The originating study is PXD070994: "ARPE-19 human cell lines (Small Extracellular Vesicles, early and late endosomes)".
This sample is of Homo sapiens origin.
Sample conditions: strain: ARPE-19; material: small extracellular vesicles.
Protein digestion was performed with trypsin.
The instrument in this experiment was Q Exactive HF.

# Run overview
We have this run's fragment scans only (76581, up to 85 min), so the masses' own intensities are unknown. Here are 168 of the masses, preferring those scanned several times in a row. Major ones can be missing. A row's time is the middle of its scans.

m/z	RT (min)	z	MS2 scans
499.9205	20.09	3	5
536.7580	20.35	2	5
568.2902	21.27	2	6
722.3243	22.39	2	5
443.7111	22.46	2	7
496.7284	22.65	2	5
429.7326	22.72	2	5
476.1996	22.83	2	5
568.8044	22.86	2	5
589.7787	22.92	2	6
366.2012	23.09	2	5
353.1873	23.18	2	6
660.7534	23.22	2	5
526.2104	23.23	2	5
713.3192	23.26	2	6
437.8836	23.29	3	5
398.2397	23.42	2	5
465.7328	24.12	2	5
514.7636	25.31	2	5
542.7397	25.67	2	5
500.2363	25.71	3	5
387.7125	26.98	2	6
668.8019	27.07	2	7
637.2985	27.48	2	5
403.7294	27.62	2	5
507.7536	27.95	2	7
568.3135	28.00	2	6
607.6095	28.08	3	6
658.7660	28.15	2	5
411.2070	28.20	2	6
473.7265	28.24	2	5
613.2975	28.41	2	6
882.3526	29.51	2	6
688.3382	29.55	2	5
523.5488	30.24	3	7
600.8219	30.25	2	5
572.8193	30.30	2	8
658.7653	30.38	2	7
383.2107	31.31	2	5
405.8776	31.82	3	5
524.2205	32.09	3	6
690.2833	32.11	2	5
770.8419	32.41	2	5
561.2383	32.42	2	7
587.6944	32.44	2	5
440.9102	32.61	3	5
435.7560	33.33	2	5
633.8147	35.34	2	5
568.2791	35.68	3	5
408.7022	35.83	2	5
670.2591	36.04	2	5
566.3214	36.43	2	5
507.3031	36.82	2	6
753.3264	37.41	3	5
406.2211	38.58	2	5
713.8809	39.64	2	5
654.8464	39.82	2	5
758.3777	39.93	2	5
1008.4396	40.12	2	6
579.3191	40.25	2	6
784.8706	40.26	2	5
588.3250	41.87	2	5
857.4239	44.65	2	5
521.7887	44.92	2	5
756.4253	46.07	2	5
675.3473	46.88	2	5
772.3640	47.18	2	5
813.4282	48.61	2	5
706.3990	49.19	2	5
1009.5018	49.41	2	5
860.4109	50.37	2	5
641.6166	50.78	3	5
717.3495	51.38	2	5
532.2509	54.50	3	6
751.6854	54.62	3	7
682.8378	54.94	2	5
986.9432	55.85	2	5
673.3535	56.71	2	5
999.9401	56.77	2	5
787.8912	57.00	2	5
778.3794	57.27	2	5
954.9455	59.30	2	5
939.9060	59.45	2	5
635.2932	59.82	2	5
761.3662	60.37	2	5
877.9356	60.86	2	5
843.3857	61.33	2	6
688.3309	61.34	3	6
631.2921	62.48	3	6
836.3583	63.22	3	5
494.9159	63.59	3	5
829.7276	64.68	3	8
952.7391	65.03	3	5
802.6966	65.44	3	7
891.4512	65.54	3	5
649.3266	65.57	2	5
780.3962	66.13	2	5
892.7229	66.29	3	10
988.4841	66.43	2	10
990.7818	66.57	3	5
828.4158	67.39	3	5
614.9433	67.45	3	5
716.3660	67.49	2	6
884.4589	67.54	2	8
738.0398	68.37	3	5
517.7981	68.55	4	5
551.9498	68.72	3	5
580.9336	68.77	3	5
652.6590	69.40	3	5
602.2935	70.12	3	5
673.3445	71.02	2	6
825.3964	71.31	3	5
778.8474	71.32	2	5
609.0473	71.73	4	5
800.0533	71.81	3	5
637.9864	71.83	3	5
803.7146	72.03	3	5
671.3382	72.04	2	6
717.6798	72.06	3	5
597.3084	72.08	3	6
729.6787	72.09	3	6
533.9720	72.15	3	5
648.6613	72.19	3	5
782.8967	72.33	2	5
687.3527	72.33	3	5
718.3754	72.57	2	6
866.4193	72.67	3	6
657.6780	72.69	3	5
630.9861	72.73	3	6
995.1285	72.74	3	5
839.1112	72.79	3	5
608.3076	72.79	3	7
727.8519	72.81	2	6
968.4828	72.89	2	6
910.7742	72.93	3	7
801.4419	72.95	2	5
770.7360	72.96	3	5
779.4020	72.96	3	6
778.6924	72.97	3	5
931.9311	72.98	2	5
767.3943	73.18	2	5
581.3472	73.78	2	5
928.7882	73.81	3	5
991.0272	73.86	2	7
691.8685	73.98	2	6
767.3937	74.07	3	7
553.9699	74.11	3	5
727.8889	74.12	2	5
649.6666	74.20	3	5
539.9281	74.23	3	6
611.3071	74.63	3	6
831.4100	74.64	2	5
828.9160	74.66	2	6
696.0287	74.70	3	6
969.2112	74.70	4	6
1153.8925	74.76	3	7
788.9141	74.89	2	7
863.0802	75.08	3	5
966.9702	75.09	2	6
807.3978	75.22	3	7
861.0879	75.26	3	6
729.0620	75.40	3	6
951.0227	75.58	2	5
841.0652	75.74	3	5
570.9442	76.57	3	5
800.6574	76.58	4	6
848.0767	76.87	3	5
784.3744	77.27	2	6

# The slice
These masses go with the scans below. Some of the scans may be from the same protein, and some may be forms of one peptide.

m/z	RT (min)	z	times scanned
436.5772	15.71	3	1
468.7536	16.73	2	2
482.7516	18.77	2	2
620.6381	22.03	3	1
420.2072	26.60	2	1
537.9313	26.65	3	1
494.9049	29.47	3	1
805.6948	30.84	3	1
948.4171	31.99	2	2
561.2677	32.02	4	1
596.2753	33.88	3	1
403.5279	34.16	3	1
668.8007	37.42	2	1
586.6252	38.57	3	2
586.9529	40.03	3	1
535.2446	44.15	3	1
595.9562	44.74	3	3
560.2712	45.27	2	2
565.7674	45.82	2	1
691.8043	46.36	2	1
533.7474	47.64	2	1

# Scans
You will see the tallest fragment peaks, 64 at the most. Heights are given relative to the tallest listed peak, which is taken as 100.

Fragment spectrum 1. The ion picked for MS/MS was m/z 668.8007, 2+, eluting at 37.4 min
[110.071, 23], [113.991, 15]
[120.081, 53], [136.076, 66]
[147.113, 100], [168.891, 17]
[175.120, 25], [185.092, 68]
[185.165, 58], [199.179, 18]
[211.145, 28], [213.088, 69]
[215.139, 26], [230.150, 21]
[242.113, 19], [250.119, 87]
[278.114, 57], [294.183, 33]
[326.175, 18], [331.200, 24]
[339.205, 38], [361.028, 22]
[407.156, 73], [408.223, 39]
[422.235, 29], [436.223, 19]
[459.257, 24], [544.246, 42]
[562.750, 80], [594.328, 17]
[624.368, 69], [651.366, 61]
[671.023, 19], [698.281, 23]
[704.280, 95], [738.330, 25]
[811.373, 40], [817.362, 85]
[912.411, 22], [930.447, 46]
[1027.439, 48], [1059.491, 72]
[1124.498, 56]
Annotation:
136.076 imm Y
175.120 y1
250.119 a2
278.114 b2
407.156 b3
544.246 y5
704.280 y6
817.362 y7
930.447 y8
1059.491 y9
Call: NYELLC(cam)GD(-h2o)NTR - weak; else NYELLC(cam)GDNT(-h2o)R - very weak
The site of the modification is ambiguous.
From: Serotransferrin (TF, Q29443, Bos taurus), a common contaminant

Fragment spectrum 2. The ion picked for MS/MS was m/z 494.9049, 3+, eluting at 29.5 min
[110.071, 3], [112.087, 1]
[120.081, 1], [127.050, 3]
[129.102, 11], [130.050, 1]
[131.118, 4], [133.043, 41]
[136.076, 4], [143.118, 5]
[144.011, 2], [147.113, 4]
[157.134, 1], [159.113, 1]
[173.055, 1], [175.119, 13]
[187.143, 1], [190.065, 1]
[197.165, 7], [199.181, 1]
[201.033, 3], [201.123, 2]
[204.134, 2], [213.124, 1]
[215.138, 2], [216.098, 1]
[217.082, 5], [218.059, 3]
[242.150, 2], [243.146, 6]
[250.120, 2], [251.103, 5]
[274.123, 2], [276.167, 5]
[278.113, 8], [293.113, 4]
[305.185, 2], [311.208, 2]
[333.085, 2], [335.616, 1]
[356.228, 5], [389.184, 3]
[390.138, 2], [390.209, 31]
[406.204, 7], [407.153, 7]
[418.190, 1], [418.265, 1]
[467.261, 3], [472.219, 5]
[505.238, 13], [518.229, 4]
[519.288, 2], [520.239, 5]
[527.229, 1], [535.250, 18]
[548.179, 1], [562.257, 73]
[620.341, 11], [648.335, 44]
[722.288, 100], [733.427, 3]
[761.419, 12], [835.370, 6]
Annotation:
112.087 imm R-NH3
133.043 imm C(cam)
136.076 imm Y
173.055 int(GD)
175.119 y1
190.065 int(C(cam)G-CO)
216.098 int(NT)
218.059 int(C(cam)G)
243.146 b2
250.120 int(NY-CO)
274.123 int(LC(cam))
276.167 y2
278.113 int(NY)
293.113 int(YE)
333.085 int(C(cam)GD)
389.184 b3-NH3
390.209 y3
406.204 b3
407.153 int(NYE)
418.190 y7^2+
505.238 y4
518.229 b4-NH3
520.239 int(NYEL)
535.250 b4
562.257 y5
620.341 a5
648.335 b5
722.288 y6
733.427 a6
761.419 b6
835.370 y7
Call: KNYELLC(cam)GDNTR - very strong
From: Serotransferrin (TF, Q29443, Bos taurus), a common contaminant

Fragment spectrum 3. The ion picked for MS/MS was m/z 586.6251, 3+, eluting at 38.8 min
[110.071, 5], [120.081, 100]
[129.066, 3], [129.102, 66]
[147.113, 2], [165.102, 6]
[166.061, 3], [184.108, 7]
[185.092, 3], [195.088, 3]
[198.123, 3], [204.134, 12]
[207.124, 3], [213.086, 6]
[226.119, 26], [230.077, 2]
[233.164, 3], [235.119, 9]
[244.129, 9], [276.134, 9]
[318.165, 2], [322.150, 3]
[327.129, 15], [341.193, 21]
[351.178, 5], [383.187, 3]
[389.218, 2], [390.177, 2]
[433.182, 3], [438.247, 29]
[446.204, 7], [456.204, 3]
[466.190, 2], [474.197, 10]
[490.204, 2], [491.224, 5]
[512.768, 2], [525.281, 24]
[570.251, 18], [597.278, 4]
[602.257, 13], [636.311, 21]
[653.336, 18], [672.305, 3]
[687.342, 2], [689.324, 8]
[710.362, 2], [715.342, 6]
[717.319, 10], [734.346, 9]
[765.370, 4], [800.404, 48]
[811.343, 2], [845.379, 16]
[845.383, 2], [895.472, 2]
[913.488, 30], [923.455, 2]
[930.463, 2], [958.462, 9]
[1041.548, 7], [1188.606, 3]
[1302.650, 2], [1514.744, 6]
Annotation:
110.071 imm H
120.081 imm F
129.102 y1-H2O
147.113 y1
185.092 int(SP)
195.088 int(HG)
204.134 y2
207.124 int(PH-CO)
213.086 int(PD)
226.119 b2-H2O
230.077 int(DN)
235.119 int(PH)
244.129 b2
276.134 int(FQ)
318.165 y6-H2O^2+
322.150 int(SPH)
327.129 int(PDN)
341.193 y3
389.218 int(FQL)
390.177 int(NFQ)
438.247 y4
456.204 b4
474.197 int(PDNF)
512.768 y9-NH3^2+
525.281 y5
570.251 b5
602.257 int(PDNFQ)
636.311 y6-NH3
653.336 y6
689.324 a6
715.342 int(PDNFQL)
717.319 b6
800.404 y7
845.379 b7
895.472 y8-H2O
913.488 y8
930.463 a8
958.462 b8
1041.548 y9
1188.606 y10
1302.650 y11
1514.744 y13
Call: DKPDNFQLFQSPHGK - very strong
From: Serotransferrin (TF, Q29443, Bos taurus), a common contaminant

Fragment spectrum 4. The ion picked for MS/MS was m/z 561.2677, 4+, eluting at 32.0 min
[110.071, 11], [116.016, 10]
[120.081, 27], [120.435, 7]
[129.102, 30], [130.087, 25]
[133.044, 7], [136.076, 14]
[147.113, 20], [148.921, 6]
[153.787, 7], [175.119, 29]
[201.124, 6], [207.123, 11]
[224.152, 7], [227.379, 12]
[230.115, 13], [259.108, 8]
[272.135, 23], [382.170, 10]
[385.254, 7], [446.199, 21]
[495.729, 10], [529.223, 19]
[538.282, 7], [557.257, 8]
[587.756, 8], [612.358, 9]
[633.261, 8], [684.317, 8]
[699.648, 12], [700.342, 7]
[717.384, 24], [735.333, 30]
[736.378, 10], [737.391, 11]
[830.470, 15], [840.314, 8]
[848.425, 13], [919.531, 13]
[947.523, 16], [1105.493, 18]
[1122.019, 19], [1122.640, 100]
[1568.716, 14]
Annotation:
110.071 imm H
120.081 imm F
129.102 y1-H2O
130.087 y1-NH3
133.044 imm C(cam)
147.113 y1
272.135 b2
382.170 b6^2+
446.199 b7^2+
495.729 b8^2+
529.223 b4
612.358 y5-H2O
633.261 b10^2+
717.384 y6
830.470 y7
848.425 y14-H2O^2+
1105.493 b9
Call: RDPC(cam)PHQVDC(cam)FLSRPTEK - very strong
From: Gap junction alpha-1 protein (GJA1, P17302)

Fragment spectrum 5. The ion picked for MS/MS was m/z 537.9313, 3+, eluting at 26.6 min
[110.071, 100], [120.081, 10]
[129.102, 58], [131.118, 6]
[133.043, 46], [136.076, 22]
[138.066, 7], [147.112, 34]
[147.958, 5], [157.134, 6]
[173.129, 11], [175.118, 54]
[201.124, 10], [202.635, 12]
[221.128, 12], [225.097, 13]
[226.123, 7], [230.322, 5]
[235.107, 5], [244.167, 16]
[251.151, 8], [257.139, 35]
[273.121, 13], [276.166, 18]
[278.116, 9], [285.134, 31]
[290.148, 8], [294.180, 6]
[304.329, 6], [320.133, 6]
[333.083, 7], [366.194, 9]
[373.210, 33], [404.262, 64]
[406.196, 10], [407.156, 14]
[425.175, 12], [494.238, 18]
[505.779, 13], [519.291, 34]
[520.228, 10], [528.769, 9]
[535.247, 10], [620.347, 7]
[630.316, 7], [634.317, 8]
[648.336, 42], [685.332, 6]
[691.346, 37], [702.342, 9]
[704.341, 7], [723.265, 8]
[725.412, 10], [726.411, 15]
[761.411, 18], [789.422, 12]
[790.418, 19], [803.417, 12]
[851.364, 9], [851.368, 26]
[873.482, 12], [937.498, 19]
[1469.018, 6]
Compared with scan 2, the neutral mass is about 129.08 Da heavier. Shared peaks include that scan's b4, b5 and b6. Moved by the same mass: that scan's y3 to 519.291 (y4 here), y4 to 634.317 (y5 here), y5 to 691.346 (y6 here), y6 to 851.368 (y7 here).
Annotation:
129.102 y1-H2O
133.043 imm C(cam)
136.076 imm Y
147.112 y1
202.635 y3^2+
226.123 b2-NH3
404.262 y3
406.196 int(YEL)
407.156 int(NYE)
519.291 y4
535.247 b4
630.316 b5-H2O
634.317 y5
648.336 b5
685.332 y11^2+
691.346 y6
761.411 b6
851.368 y7
Call: KNYELLC(cam)GDN(deam)TRK - very strong
From: Serotransferrin (TF, Q29443, Bos taurus), a common contaminant

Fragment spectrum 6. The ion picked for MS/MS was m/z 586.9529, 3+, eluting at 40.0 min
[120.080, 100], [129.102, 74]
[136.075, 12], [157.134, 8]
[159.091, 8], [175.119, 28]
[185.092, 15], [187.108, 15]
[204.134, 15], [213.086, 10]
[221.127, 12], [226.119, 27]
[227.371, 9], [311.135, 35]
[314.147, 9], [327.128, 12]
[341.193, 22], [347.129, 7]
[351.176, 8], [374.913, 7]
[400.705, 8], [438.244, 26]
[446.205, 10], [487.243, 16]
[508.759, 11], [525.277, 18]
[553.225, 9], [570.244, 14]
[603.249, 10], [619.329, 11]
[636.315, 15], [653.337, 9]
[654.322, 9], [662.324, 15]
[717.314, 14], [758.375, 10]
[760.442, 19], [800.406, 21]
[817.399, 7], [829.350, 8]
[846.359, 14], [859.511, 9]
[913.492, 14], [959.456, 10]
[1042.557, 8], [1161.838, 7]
Relative to scan 3, the neutral mass is about 0.98 Da heavier. Shared peaks include scan 3's b6, y2, y3, y4, y5, y6, y7 and y8. Shifted by that mass: that scan's b7 to 846.359, b8 to 959.456.
Annotation:
120.080 imm F
129.102 y1-H2O
185.092 int(SP)
187.108 y2-NH3
204.134 y2
213.086 int(PD)
226.119 b2-H2O
327.128 int(PDN)
341.193 y3
400.705 y7^2+
438.244 y4
525.277 y5
553.225 b5-NH3
570.244 b5
636.315 y6-NH3
653.337 y6
717.314 b6
758.375 y13^2+
800.406 y7
829.350 b7-NH3
846.359 b7
913.492 y8
959.456 b8
Call: DKPDNFQ(deam)LFQSPHGK - strong; else DKPDN(deam)FQLFQSPHGK - very weak
The site of the modification is ambiguous.
From: Serotransferrin (TF, Q29443, Bos taurus), a common contaminant

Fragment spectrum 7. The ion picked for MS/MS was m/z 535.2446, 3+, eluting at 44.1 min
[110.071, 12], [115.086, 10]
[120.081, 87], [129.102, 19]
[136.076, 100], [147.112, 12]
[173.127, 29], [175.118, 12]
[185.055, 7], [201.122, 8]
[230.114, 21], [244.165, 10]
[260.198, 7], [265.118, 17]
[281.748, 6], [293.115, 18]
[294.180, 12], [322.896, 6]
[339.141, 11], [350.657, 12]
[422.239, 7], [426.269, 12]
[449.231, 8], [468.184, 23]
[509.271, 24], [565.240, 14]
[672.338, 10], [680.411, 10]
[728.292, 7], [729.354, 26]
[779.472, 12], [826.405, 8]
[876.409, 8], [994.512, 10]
Annotation:
110.071 imm H
120.081 imm F
129.102 y1-H2O
136.076 imm Y
147.112 y1
185.055 b2-NH3
294.180 y2
339.141 b3
422.239 y4
468.184 b4
509.271 y5
565.240 b5
672.338 y6
728.292 b6
729.354 y7
876.409 y8
Call: SNHEPYFGYSGAFK - very strong
From: Serotransferrin (TF, Q29443, Bos taurus), a common contaminant

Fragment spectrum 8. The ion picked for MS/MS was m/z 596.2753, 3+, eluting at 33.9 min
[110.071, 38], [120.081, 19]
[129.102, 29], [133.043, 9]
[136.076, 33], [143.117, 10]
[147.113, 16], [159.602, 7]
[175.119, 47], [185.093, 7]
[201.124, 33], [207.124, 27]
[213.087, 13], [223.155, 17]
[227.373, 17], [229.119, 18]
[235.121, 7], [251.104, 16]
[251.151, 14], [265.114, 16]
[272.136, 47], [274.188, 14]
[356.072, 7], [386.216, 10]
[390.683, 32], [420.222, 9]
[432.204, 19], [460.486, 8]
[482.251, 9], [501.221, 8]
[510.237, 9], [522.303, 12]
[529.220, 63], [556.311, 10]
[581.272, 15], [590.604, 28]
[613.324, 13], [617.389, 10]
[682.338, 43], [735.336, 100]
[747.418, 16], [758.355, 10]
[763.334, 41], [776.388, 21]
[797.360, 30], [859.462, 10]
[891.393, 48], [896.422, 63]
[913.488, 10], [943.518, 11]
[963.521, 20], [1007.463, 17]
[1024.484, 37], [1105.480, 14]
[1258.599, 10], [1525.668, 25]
Relative to scan 4, the neutral mass is about 455.24 Da lighter. Shared peaks include scan 4's b2, b4 and b9.
Annotation:
110.071 imm H
120.081 imm F
133.043 imm C(cam)
175.119 y1
185.093 int(DP-CO)
201.124 int(LS)
207.124 int(PH-CO)
213.087 int(DP)
235.121 int(PH)
265.114 b4^2+
272.136 b2
501.221 a4
522.303 y4
529.220 b4
581.272 y9^2+
590.604 p-NH3^3+
682.338 y5
735.336 a6
758.355 y12^2+
763.334 b6
797.360 y6
891.393 b7
896.422 y7
1007.463 y8-NH3
1024.484 y8
1105.480 b9
1258.599 y10
1525.668 b12
Call: RDPC(cam)PHQVDC(cam)FLSR - very strong
From: Gap junction alpha-1 protein (GJA1, P17302)

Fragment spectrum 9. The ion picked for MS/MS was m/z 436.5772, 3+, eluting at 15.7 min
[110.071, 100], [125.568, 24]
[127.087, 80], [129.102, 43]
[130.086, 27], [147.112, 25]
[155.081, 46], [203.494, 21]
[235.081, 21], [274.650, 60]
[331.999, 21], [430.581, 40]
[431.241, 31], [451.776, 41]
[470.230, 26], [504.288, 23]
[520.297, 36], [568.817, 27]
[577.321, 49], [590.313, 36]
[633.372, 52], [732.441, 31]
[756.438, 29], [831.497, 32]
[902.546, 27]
Annotation:
110.071 imm H
127.087 a2
129.102 y1-H2O
130.086 y1-NH3
147.112 y1
155.081 b2
430.581 p-H2O^3+
451.776 y8^2+
520.297 y9^2+
568.817 y10-NH3^2+
577.321 y10^2+
633.372 y5
732.441 y6
831.497 y7
902.546 y8
Call: GPNHAVVSRKDK - very strong
From: Serotransferrin (TF, Q29443, Bos taurus), a common contaminant

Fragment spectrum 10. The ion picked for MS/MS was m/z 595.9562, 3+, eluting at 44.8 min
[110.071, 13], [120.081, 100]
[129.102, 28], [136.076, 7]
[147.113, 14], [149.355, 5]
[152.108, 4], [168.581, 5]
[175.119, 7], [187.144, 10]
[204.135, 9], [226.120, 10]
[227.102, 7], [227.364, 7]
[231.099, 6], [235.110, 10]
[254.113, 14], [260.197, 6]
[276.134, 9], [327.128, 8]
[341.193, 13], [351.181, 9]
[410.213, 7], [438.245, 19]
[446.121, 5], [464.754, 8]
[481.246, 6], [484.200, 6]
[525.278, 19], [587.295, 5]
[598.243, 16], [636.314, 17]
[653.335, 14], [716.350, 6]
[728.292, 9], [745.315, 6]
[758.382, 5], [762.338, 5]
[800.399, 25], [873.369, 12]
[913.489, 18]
Relative to scan 3, this peptide measures about 27.99 Da heavier. Recurring here: scan 3's y1, y2, y3, y4, y5, y6, y7 and y8. Moved by the same mass: that scan's b4 to 484.200, b5 to 598.243, b6 to 745.315, b7 to 873.369.
Annotation:
110.071 imm H
120.081 imm F
129.102 y1-H2O
147.113 y1
204.135 y2
254.113 b2-H2O
276.134 int(FQ)
327.128 int(PDN)
341.193 y3
438.245 y4
484.200 b4
525.278 y5
598.243 b5
636.314 y6-NH3
653.335 y6
728.292 b6-NH3
745.315 b6
800.399 y7
873.369 b7
913.489 y8
Call: (fo)-DKPDNFQLFQSPHGK - moderate
From: Serotransferrin (TF, Q29443, Bos taurus), a common contaminant, if the peptide is right

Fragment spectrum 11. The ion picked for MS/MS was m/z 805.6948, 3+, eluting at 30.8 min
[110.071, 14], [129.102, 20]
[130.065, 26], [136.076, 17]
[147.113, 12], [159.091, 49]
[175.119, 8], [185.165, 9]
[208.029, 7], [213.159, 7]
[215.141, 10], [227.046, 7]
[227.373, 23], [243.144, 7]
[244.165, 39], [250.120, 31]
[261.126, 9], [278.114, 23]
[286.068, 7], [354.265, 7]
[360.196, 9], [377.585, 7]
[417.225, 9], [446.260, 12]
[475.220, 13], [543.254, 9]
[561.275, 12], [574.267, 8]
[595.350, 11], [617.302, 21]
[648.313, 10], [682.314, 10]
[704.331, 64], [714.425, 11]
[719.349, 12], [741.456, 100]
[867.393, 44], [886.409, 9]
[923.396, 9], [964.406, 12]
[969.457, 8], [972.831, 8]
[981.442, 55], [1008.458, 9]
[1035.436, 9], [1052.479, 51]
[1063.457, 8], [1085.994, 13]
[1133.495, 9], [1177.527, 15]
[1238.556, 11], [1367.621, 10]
Annotation:
136.076 imm Y
159.091 imm W
175.119 y1
243.144 int(NK)
250.120 a2
278.114 b2
417.225 y3
617.302 y5
648.313 b5
704.331 y6
719.349 b6
867.393 y7
964.406 y8-NH3
981.442 y8
1052.479 y9
1177.527 b10
1238.556 y10
Call: NYNKQASEQNWANYSAEQNR - very strong
From: Gap junction alpha-1 protein (GJA1, P17302)

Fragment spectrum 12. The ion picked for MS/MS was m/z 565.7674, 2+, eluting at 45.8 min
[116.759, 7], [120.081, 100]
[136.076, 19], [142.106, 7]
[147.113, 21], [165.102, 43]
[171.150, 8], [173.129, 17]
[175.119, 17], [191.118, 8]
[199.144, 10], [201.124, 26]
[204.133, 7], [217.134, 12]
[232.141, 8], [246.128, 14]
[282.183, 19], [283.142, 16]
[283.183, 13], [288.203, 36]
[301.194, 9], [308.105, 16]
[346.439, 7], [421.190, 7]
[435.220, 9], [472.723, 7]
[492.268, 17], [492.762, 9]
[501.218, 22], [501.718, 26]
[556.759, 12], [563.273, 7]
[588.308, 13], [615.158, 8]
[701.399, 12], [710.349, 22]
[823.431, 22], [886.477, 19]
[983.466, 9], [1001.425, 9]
Annotation:
120.081 imm F
147.113 y1
308.105 b2
421.190 b3
435.220 y4
556.759 p-H2O^2+
563.273 y5
710.349 y6
823.431 y7
983.466 y8
Call: FC(cam)LFQSNSK - very strong
From: Serotransferrin (TF, Q29443, Bos taurus), a common contaminant

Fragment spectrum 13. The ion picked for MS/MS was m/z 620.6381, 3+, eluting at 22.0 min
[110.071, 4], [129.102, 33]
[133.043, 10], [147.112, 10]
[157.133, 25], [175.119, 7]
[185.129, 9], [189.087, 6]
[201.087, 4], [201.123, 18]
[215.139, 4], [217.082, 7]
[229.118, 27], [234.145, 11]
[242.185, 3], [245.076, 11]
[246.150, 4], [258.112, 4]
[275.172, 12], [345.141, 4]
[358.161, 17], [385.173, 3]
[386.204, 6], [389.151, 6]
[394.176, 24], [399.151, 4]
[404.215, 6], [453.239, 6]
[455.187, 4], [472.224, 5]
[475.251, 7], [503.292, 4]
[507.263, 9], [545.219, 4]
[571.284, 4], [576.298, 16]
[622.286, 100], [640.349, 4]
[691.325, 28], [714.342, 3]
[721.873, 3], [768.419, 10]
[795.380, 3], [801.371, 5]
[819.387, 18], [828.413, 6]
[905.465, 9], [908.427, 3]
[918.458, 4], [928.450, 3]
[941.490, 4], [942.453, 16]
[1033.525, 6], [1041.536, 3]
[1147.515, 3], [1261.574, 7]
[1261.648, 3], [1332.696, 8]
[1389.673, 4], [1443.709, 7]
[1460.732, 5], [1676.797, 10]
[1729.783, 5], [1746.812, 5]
Annotation:
129.102 y1-H2O
147.112 y1
189.087 int(DT-CO)
201.087 int(AE)
201.123 a2
217.082 int(DT)
229.118 b2
242.185 int(IK)
245.076 int(DE)
275.172 y2
345.141 int(QDT)
358.161 b3
386.204 y3-H2O
404.215 y3
453.239 b4-H2O
475.251 y4
576.298 y5
622.286 y11-H2O^2+
691.325 y6
801.371 y7-H2O
819.387 y7
828.413 b7
918.458 y8
942.453 b8
1041.536 b9
1147.515 y10
1261.574 y11
1389.673 y12
1729.783 y15-NH3
1746.812 y15
Call: IDEIKNDNVQDTAEQK - very strong
From: Tumor necrosis factor receptor superfamily member 6 (FAS, P25445)

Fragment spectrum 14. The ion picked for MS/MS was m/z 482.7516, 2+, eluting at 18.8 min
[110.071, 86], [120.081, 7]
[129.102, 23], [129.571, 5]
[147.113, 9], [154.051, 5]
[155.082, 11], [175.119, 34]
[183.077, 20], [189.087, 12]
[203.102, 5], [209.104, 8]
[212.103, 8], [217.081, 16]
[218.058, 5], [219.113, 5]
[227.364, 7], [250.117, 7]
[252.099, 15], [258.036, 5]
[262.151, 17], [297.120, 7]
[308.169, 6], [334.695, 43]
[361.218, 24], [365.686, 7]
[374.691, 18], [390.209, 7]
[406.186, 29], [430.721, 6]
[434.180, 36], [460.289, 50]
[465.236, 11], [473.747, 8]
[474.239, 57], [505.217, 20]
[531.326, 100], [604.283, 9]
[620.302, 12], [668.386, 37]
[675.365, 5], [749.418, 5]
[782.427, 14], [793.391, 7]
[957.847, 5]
Annotation:
110.071 imm H
155.082 a2
175.119 y1
183.077 b2
209.104 int(HA)
212.103 int(PN)
262.151 y2
297.120 b3
334.695 y6^2+
361.218 y3
406.186 a4
434.180 b4
460.289 y4
473.747 p-H2O^2+
474.239 p-NH3^2+
505.217 b5
531.326 y5
604.283 b6
668.386 y6
782.427 y7
Call: (fo)-GPNHAVVSR - strong
From: Serotransferrin (TF, Q29443, Bos taurus), a common contaminant

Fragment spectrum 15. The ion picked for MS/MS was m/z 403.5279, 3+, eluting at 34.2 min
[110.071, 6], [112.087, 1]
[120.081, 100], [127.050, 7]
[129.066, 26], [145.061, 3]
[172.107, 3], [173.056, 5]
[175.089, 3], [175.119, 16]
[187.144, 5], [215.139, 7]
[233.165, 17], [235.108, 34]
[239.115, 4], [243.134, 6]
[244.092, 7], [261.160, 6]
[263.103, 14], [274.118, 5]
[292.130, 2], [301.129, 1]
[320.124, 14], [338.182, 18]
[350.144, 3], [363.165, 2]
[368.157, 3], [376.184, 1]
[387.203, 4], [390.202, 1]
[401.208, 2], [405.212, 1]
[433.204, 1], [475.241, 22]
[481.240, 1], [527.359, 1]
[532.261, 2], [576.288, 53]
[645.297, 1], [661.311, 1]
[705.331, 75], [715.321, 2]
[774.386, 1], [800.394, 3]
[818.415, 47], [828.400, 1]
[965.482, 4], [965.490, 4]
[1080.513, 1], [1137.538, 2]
Annotation: -
Call: unidentified

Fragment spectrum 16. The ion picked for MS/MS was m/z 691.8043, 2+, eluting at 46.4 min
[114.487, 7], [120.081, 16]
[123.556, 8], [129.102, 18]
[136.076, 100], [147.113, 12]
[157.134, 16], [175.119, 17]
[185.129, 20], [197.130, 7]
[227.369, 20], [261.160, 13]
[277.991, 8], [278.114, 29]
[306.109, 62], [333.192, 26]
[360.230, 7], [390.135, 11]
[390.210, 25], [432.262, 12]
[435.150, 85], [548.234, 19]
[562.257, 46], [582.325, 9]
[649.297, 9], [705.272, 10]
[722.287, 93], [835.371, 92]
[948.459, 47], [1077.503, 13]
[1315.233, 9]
Relative to scan 2, this peptide measures about 100.10 Da lighter. The peaks in common include scan 2's y1, y3, y5, y6 and y7. Moved by the same mass: that scan's b3 to 306.109 (b2 here), b4 to 435.150 (b3 here), b5 to 548.234 (b4 here).
Annotation:
136.076 imm Y
175.119 y1
278.114 a2
306.109 b2
390.210 y3
435.150 b3
548.234 b4
562.257 y5
705.272 y6-NH3
722.287 y6
835.371 y7
948.459 y8
1077.503 y9
Call: (fo)-NYELLC(cam)GDNTR - strong
From: Serotransferrin (TF, Q29443, Bos taurus), a common contaminant

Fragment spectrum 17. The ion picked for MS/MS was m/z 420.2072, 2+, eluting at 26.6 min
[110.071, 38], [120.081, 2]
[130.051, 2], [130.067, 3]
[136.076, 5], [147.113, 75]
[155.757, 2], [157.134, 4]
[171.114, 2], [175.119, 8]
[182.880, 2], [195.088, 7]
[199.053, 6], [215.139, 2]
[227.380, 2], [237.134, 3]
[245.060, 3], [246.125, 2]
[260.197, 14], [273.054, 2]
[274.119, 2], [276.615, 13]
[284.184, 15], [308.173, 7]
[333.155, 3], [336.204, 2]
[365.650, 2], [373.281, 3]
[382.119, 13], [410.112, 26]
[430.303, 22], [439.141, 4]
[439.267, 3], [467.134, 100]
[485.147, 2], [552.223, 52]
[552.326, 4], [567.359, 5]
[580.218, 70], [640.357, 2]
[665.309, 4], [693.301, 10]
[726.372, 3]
Annotation:
110.071 imm H
147.113 y1
171.114 int(GI)
195.088 int(HG)
245.060 a2
260.197 y2
273.054 b2
284.184 y5^2+
308.173 int(HGI)
373.281 y3
382.119 a3
410.112 b3
430.303 y4
439.141 a4
467.134 b4
552.223 a5
567.359 y5
580.218 b5
665.309 a6
693.301 b6
Call: C(pyrocam)EHGIIK - moderate
From: Tumor necrosis factor receptor superfamily member 6 (FAS, P25445), if the peptide is right

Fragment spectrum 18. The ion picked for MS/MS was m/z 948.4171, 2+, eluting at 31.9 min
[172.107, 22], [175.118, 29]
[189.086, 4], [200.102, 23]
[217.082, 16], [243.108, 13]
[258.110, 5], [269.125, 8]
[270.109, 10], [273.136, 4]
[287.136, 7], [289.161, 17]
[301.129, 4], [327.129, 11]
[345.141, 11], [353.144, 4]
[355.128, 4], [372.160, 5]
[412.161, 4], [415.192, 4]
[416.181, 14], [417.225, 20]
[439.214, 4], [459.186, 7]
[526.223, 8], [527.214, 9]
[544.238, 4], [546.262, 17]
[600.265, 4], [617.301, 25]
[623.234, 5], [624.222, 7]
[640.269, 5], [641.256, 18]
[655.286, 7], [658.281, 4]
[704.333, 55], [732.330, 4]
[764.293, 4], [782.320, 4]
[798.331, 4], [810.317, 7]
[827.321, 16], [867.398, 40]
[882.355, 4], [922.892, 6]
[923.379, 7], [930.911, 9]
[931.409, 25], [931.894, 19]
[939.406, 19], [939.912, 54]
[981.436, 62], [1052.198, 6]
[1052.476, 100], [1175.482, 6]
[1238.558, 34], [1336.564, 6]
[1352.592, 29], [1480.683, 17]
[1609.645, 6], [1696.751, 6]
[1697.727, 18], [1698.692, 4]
Relative to scan 11, this peptide measures about 519.24 Da lighter. Shared peaks include scan 11's y1, y3, y5, y6, y7, y8, y9 and y10. Moved by the same mass: that scan's b6 to 200.102 (b2 here), b10 to 658.281 (b6 here).
Annotation:
172.107 a2
175.118 y1
189.086 int(SE-CO)
200.102 b2
217.082 int(SE)
243.108 int(QN)
258.110 int(EQ)
269.125 b3-H2O
270.109 b3-NH3
273.136 int(NW-CO)
287.136 b3
289.161 y2
301.129 int(NW)
327.129 int(SEQ-H2O)
345.141 int(SEQ)
416.181 b4
417.225 y3
459.186 int(SEQN)
526.223 b5-H2O
527.214 b5-NH3
544.238 b5
546.262 y4
600.265 y5-NH3
617.301 y5
640.269 b6-H2O
641.256 b6-NH3
658.281 b6
704.333 y6
732.330 y12-NH3^2+
827.321 b7-NH3
867.398 y7
939.406 p-H2O^2+
939.912 p-NH3^2+
981.436 y8
1052.476 y9
1175.482 b10-NH3
1238.558 y10
1352.592 y11
1480.683 y12
1696.751 y14
Call: QASEQNWANYSAEQNR - very strong
From: Gap junction alpha-1 protein (GJA1, P17302)

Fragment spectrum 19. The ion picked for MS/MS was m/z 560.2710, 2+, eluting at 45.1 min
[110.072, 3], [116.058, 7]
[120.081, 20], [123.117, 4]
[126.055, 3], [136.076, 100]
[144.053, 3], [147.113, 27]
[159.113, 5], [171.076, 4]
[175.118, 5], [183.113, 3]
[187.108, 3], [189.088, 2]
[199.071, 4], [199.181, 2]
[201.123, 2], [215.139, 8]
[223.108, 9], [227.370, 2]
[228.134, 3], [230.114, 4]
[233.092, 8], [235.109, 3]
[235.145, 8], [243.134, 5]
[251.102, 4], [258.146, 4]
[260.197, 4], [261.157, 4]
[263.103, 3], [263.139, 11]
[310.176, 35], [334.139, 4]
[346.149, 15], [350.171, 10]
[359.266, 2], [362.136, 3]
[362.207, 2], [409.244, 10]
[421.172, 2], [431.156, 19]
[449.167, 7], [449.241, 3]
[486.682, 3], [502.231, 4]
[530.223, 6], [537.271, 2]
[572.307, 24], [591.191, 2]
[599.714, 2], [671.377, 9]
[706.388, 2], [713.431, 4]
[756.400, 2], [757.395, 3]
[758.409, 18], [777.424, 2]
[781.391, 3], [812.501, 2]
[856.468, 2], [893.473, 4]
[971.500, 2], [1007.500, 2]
Annotation:
136.076 imm Y
147.113 y1
159.113 int(SV-CO)
171.076 a2
187.108 int(SV)
199.071 b2
223.108 int(SY-CO)
233.092 int(SY-H2O)
235.145 int(VY-CO)
251.102 int(SY)
263.139 int(VY)
310.176 y2
334.139 a3
350.171 int(YSV)
362.136 b3
362.207 int(VYV)
409.244 y3
421.172 a4
431.156 b4-H2O
449.167 b4
449.241 int(SVYV)
530.223 b5-H2O
572.307 y4
671.377 y5
758.409 y6
Call: E(-h2o)SYSVYVYK - weak; else ES(-h2o)YSVYVYK - weak
The site of the modification is ambiguous.
From: Histone H2B type 1-D (H2BC5, P58876) (or a close relative)

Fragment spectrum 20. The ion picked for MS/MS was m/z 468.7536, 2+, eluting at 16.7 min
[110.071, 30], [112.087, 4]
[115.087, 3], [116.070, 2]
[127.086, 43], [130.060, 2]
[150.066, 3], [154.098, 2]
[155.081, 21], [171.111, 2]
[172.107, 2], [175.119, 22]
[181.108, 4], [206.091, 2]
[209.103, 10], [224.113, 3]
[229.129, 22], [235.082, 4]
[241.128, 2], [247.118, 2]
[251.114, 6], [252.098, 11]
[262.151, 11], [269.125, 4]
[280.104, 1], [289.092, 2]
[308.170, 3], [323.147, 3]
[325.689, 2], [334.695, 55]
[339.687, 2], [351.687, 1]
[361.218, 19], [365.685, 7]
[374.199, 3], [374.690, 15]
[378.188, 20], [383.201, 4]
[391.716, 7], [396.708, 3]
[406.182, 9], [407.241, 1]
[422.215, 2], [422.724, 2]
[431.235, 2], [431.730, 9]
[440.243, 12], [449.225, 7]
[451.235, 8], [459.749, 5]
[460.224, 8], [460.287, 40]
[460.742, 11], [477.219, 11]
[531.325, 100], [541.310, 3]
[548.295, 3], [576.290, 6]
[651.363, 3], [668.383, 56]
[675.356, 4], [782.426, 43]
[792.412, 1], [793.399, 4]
Against scan 14, the neutral mass is about 28.00 Da lighter. Recurring here: scan 14's y1, y2, y3, y4, y5, y6, y6^2+ and y7. Moved by the same mass: scan 14's b2 to 155.081, b3 to 269.125, b4 to 406.182, b5 to 477.219, b6 to 576.290.
Annotation:
110.071 imm H
112.087 imm R-NH3
127.086 a2
155.081 b2
171.111 int(AV)
175.119 y1
181.108 int(HA-CO)
209.103 int(HA)
241.128 a3
251.114 b3-H2O
252.098 b3-NH3
262.151 y2
269.125 b3
308.170 int(HAV)
323.147 int(NHA)
325.689 y6-H2O^2+
334.695 y6^2+
361.218 y3
378.188 a4
383.201 y7-NH3^2+
391.716 y7^2+
406.182 b4
407.241 int(HAVV)
422.215 int(NHAV)
431.235 y8-H2O^2+
431.730 y8-NH3^2+
440.243 y8^2+
449.225 a5
459.749 p-H2O^2+
460.287 y4
477.219 b5
531.325 y5
548.295 a6
576.290 b6
651.363 y6-NH3
668.383 y6
675.356 b7
782.426 y7
Call: GPNHAVVSR - very strong
From: Serotransferrin (TF, Q29443, Bos taurus), a common contaminant

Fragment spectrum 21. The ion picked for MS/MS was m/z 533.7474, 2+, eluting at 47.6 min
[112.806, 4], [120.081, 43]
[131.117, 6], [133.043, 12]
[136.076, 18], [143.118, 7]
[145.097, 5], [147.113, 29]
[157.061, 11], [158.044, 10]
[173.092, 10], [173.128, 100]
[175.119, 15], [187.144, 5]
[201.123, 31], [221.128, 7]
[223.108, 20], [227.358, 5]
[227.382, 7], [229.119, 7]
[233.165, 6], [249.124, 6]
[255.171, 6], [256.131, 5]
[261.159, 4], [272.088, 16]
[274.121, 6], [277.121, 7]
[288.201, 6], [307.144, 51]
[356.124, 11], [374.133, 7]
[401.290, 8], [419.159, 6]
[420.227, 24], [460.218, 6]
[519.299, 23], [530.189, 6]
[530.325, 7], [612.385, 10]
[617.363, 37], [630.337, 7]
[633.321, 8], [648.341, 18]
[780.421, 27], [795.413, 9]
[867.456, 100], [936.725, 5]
Annotation:
120.081 imm F
133.043 imm C(cam)
147.113 y1
158.044 b1
272.088 b2
307.144 y2
419.159 b3
420.227 y3
519.299 y4
530.189 b4-H2O
630.337 y5-H2O
648.341 y5
795.413 y6
Call: (fo)-ENFEVLC(cam)K - strong
From: Serotransferrin (TF, Q29443, Bos taurus), a common contaminant

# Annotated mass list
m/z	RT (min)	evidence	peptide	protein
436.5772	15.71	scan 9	GPNHAVVSRKDK	TF of Bos taurus, a contaminant
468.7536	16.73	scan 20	GPNHAVVSR	TF of Bos taurus, a contaminant
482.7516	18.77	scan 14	(fo)-GPNHAVVSR	TF of Bos taurus, a contaminant
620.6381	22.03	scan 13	IDEIKNDNVQDTAEQK	FAS
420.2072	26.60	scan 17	C(pyrocam)EHGIIK (uncertain)	FAS, if the peptide is right
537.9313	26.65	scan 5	KNYELLC(cam)GDN(deam)TRK	TF of Bos taurus, a contaminant
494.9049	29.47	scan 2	KNYELLC(cam)GDNTR	TF of Bos taurus, a contaminant
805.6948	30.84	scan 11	NYNKQASEQNWANYSAEQNR	GJA1
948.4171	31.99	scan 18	QASEQNWANYSAEQNR	GJA1
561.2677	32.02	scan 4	RDPC(cam)PHQVDC(cam)FLSRPTEK	GJA1
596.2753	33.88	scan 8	RDPC(cam)PHQVDC(cam)FLSR	GJA1
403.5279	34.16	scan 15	unknown	-
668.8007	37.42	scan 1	NYELLC(cam)GD(-h2o)NTR (site uncertain)	TF of Bos taurus, a contaminant
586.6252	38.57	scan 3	DKPDNFQLFQSPHGK	TF of Bos taurus, a contaminant
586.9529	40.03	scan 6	DKPDNFQ(deam)LFQSPHGK (site uncertain)	TF of Bos taurus, a contaminant
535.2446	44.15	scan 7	SNHEPYFGYSGAFK	TF of Bos taurus, a contaminant
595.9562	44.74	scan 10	(fo)-DKPDNFQLFQSPHGK (uncertain)	TF of Bos taurus, a contaminant, if the peptide is right
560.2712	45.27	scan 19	E(-h2o)SYSVYVYK (site uncertain)	H2BC5 (or a close relative)
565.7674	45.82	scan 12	FC(cam)LFQSNSK	TF of Bos taurus, a contaminant
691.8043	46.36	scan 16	(fo)-NYELLC(cam)GDNTR	TF of Bos taurus, a contaminant
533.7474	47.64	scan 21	(fo)-ENFEVLC(cam)K	TF of Bos taurus, a contaminant

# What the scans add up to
- Scans 1, 2, 3, 5, 6, 7, 9, 12, 14, 16, 20 and 21: 9 peptides of Serotransferrin (TF, Q29443, Bos taurus), a common contaminant. These scans cover residues 203-216, 244-256, 300-314, 583-590, 608-619 and 645-653 of its 704 residues. Scan 10 may belong here too.
- Scans 4, 8, 11 and 18: 4 peptides of Gap junction alpha-1 protein (GJA1, P17302). These scans cover residues 189-206 and 300-319 of its 382 residues.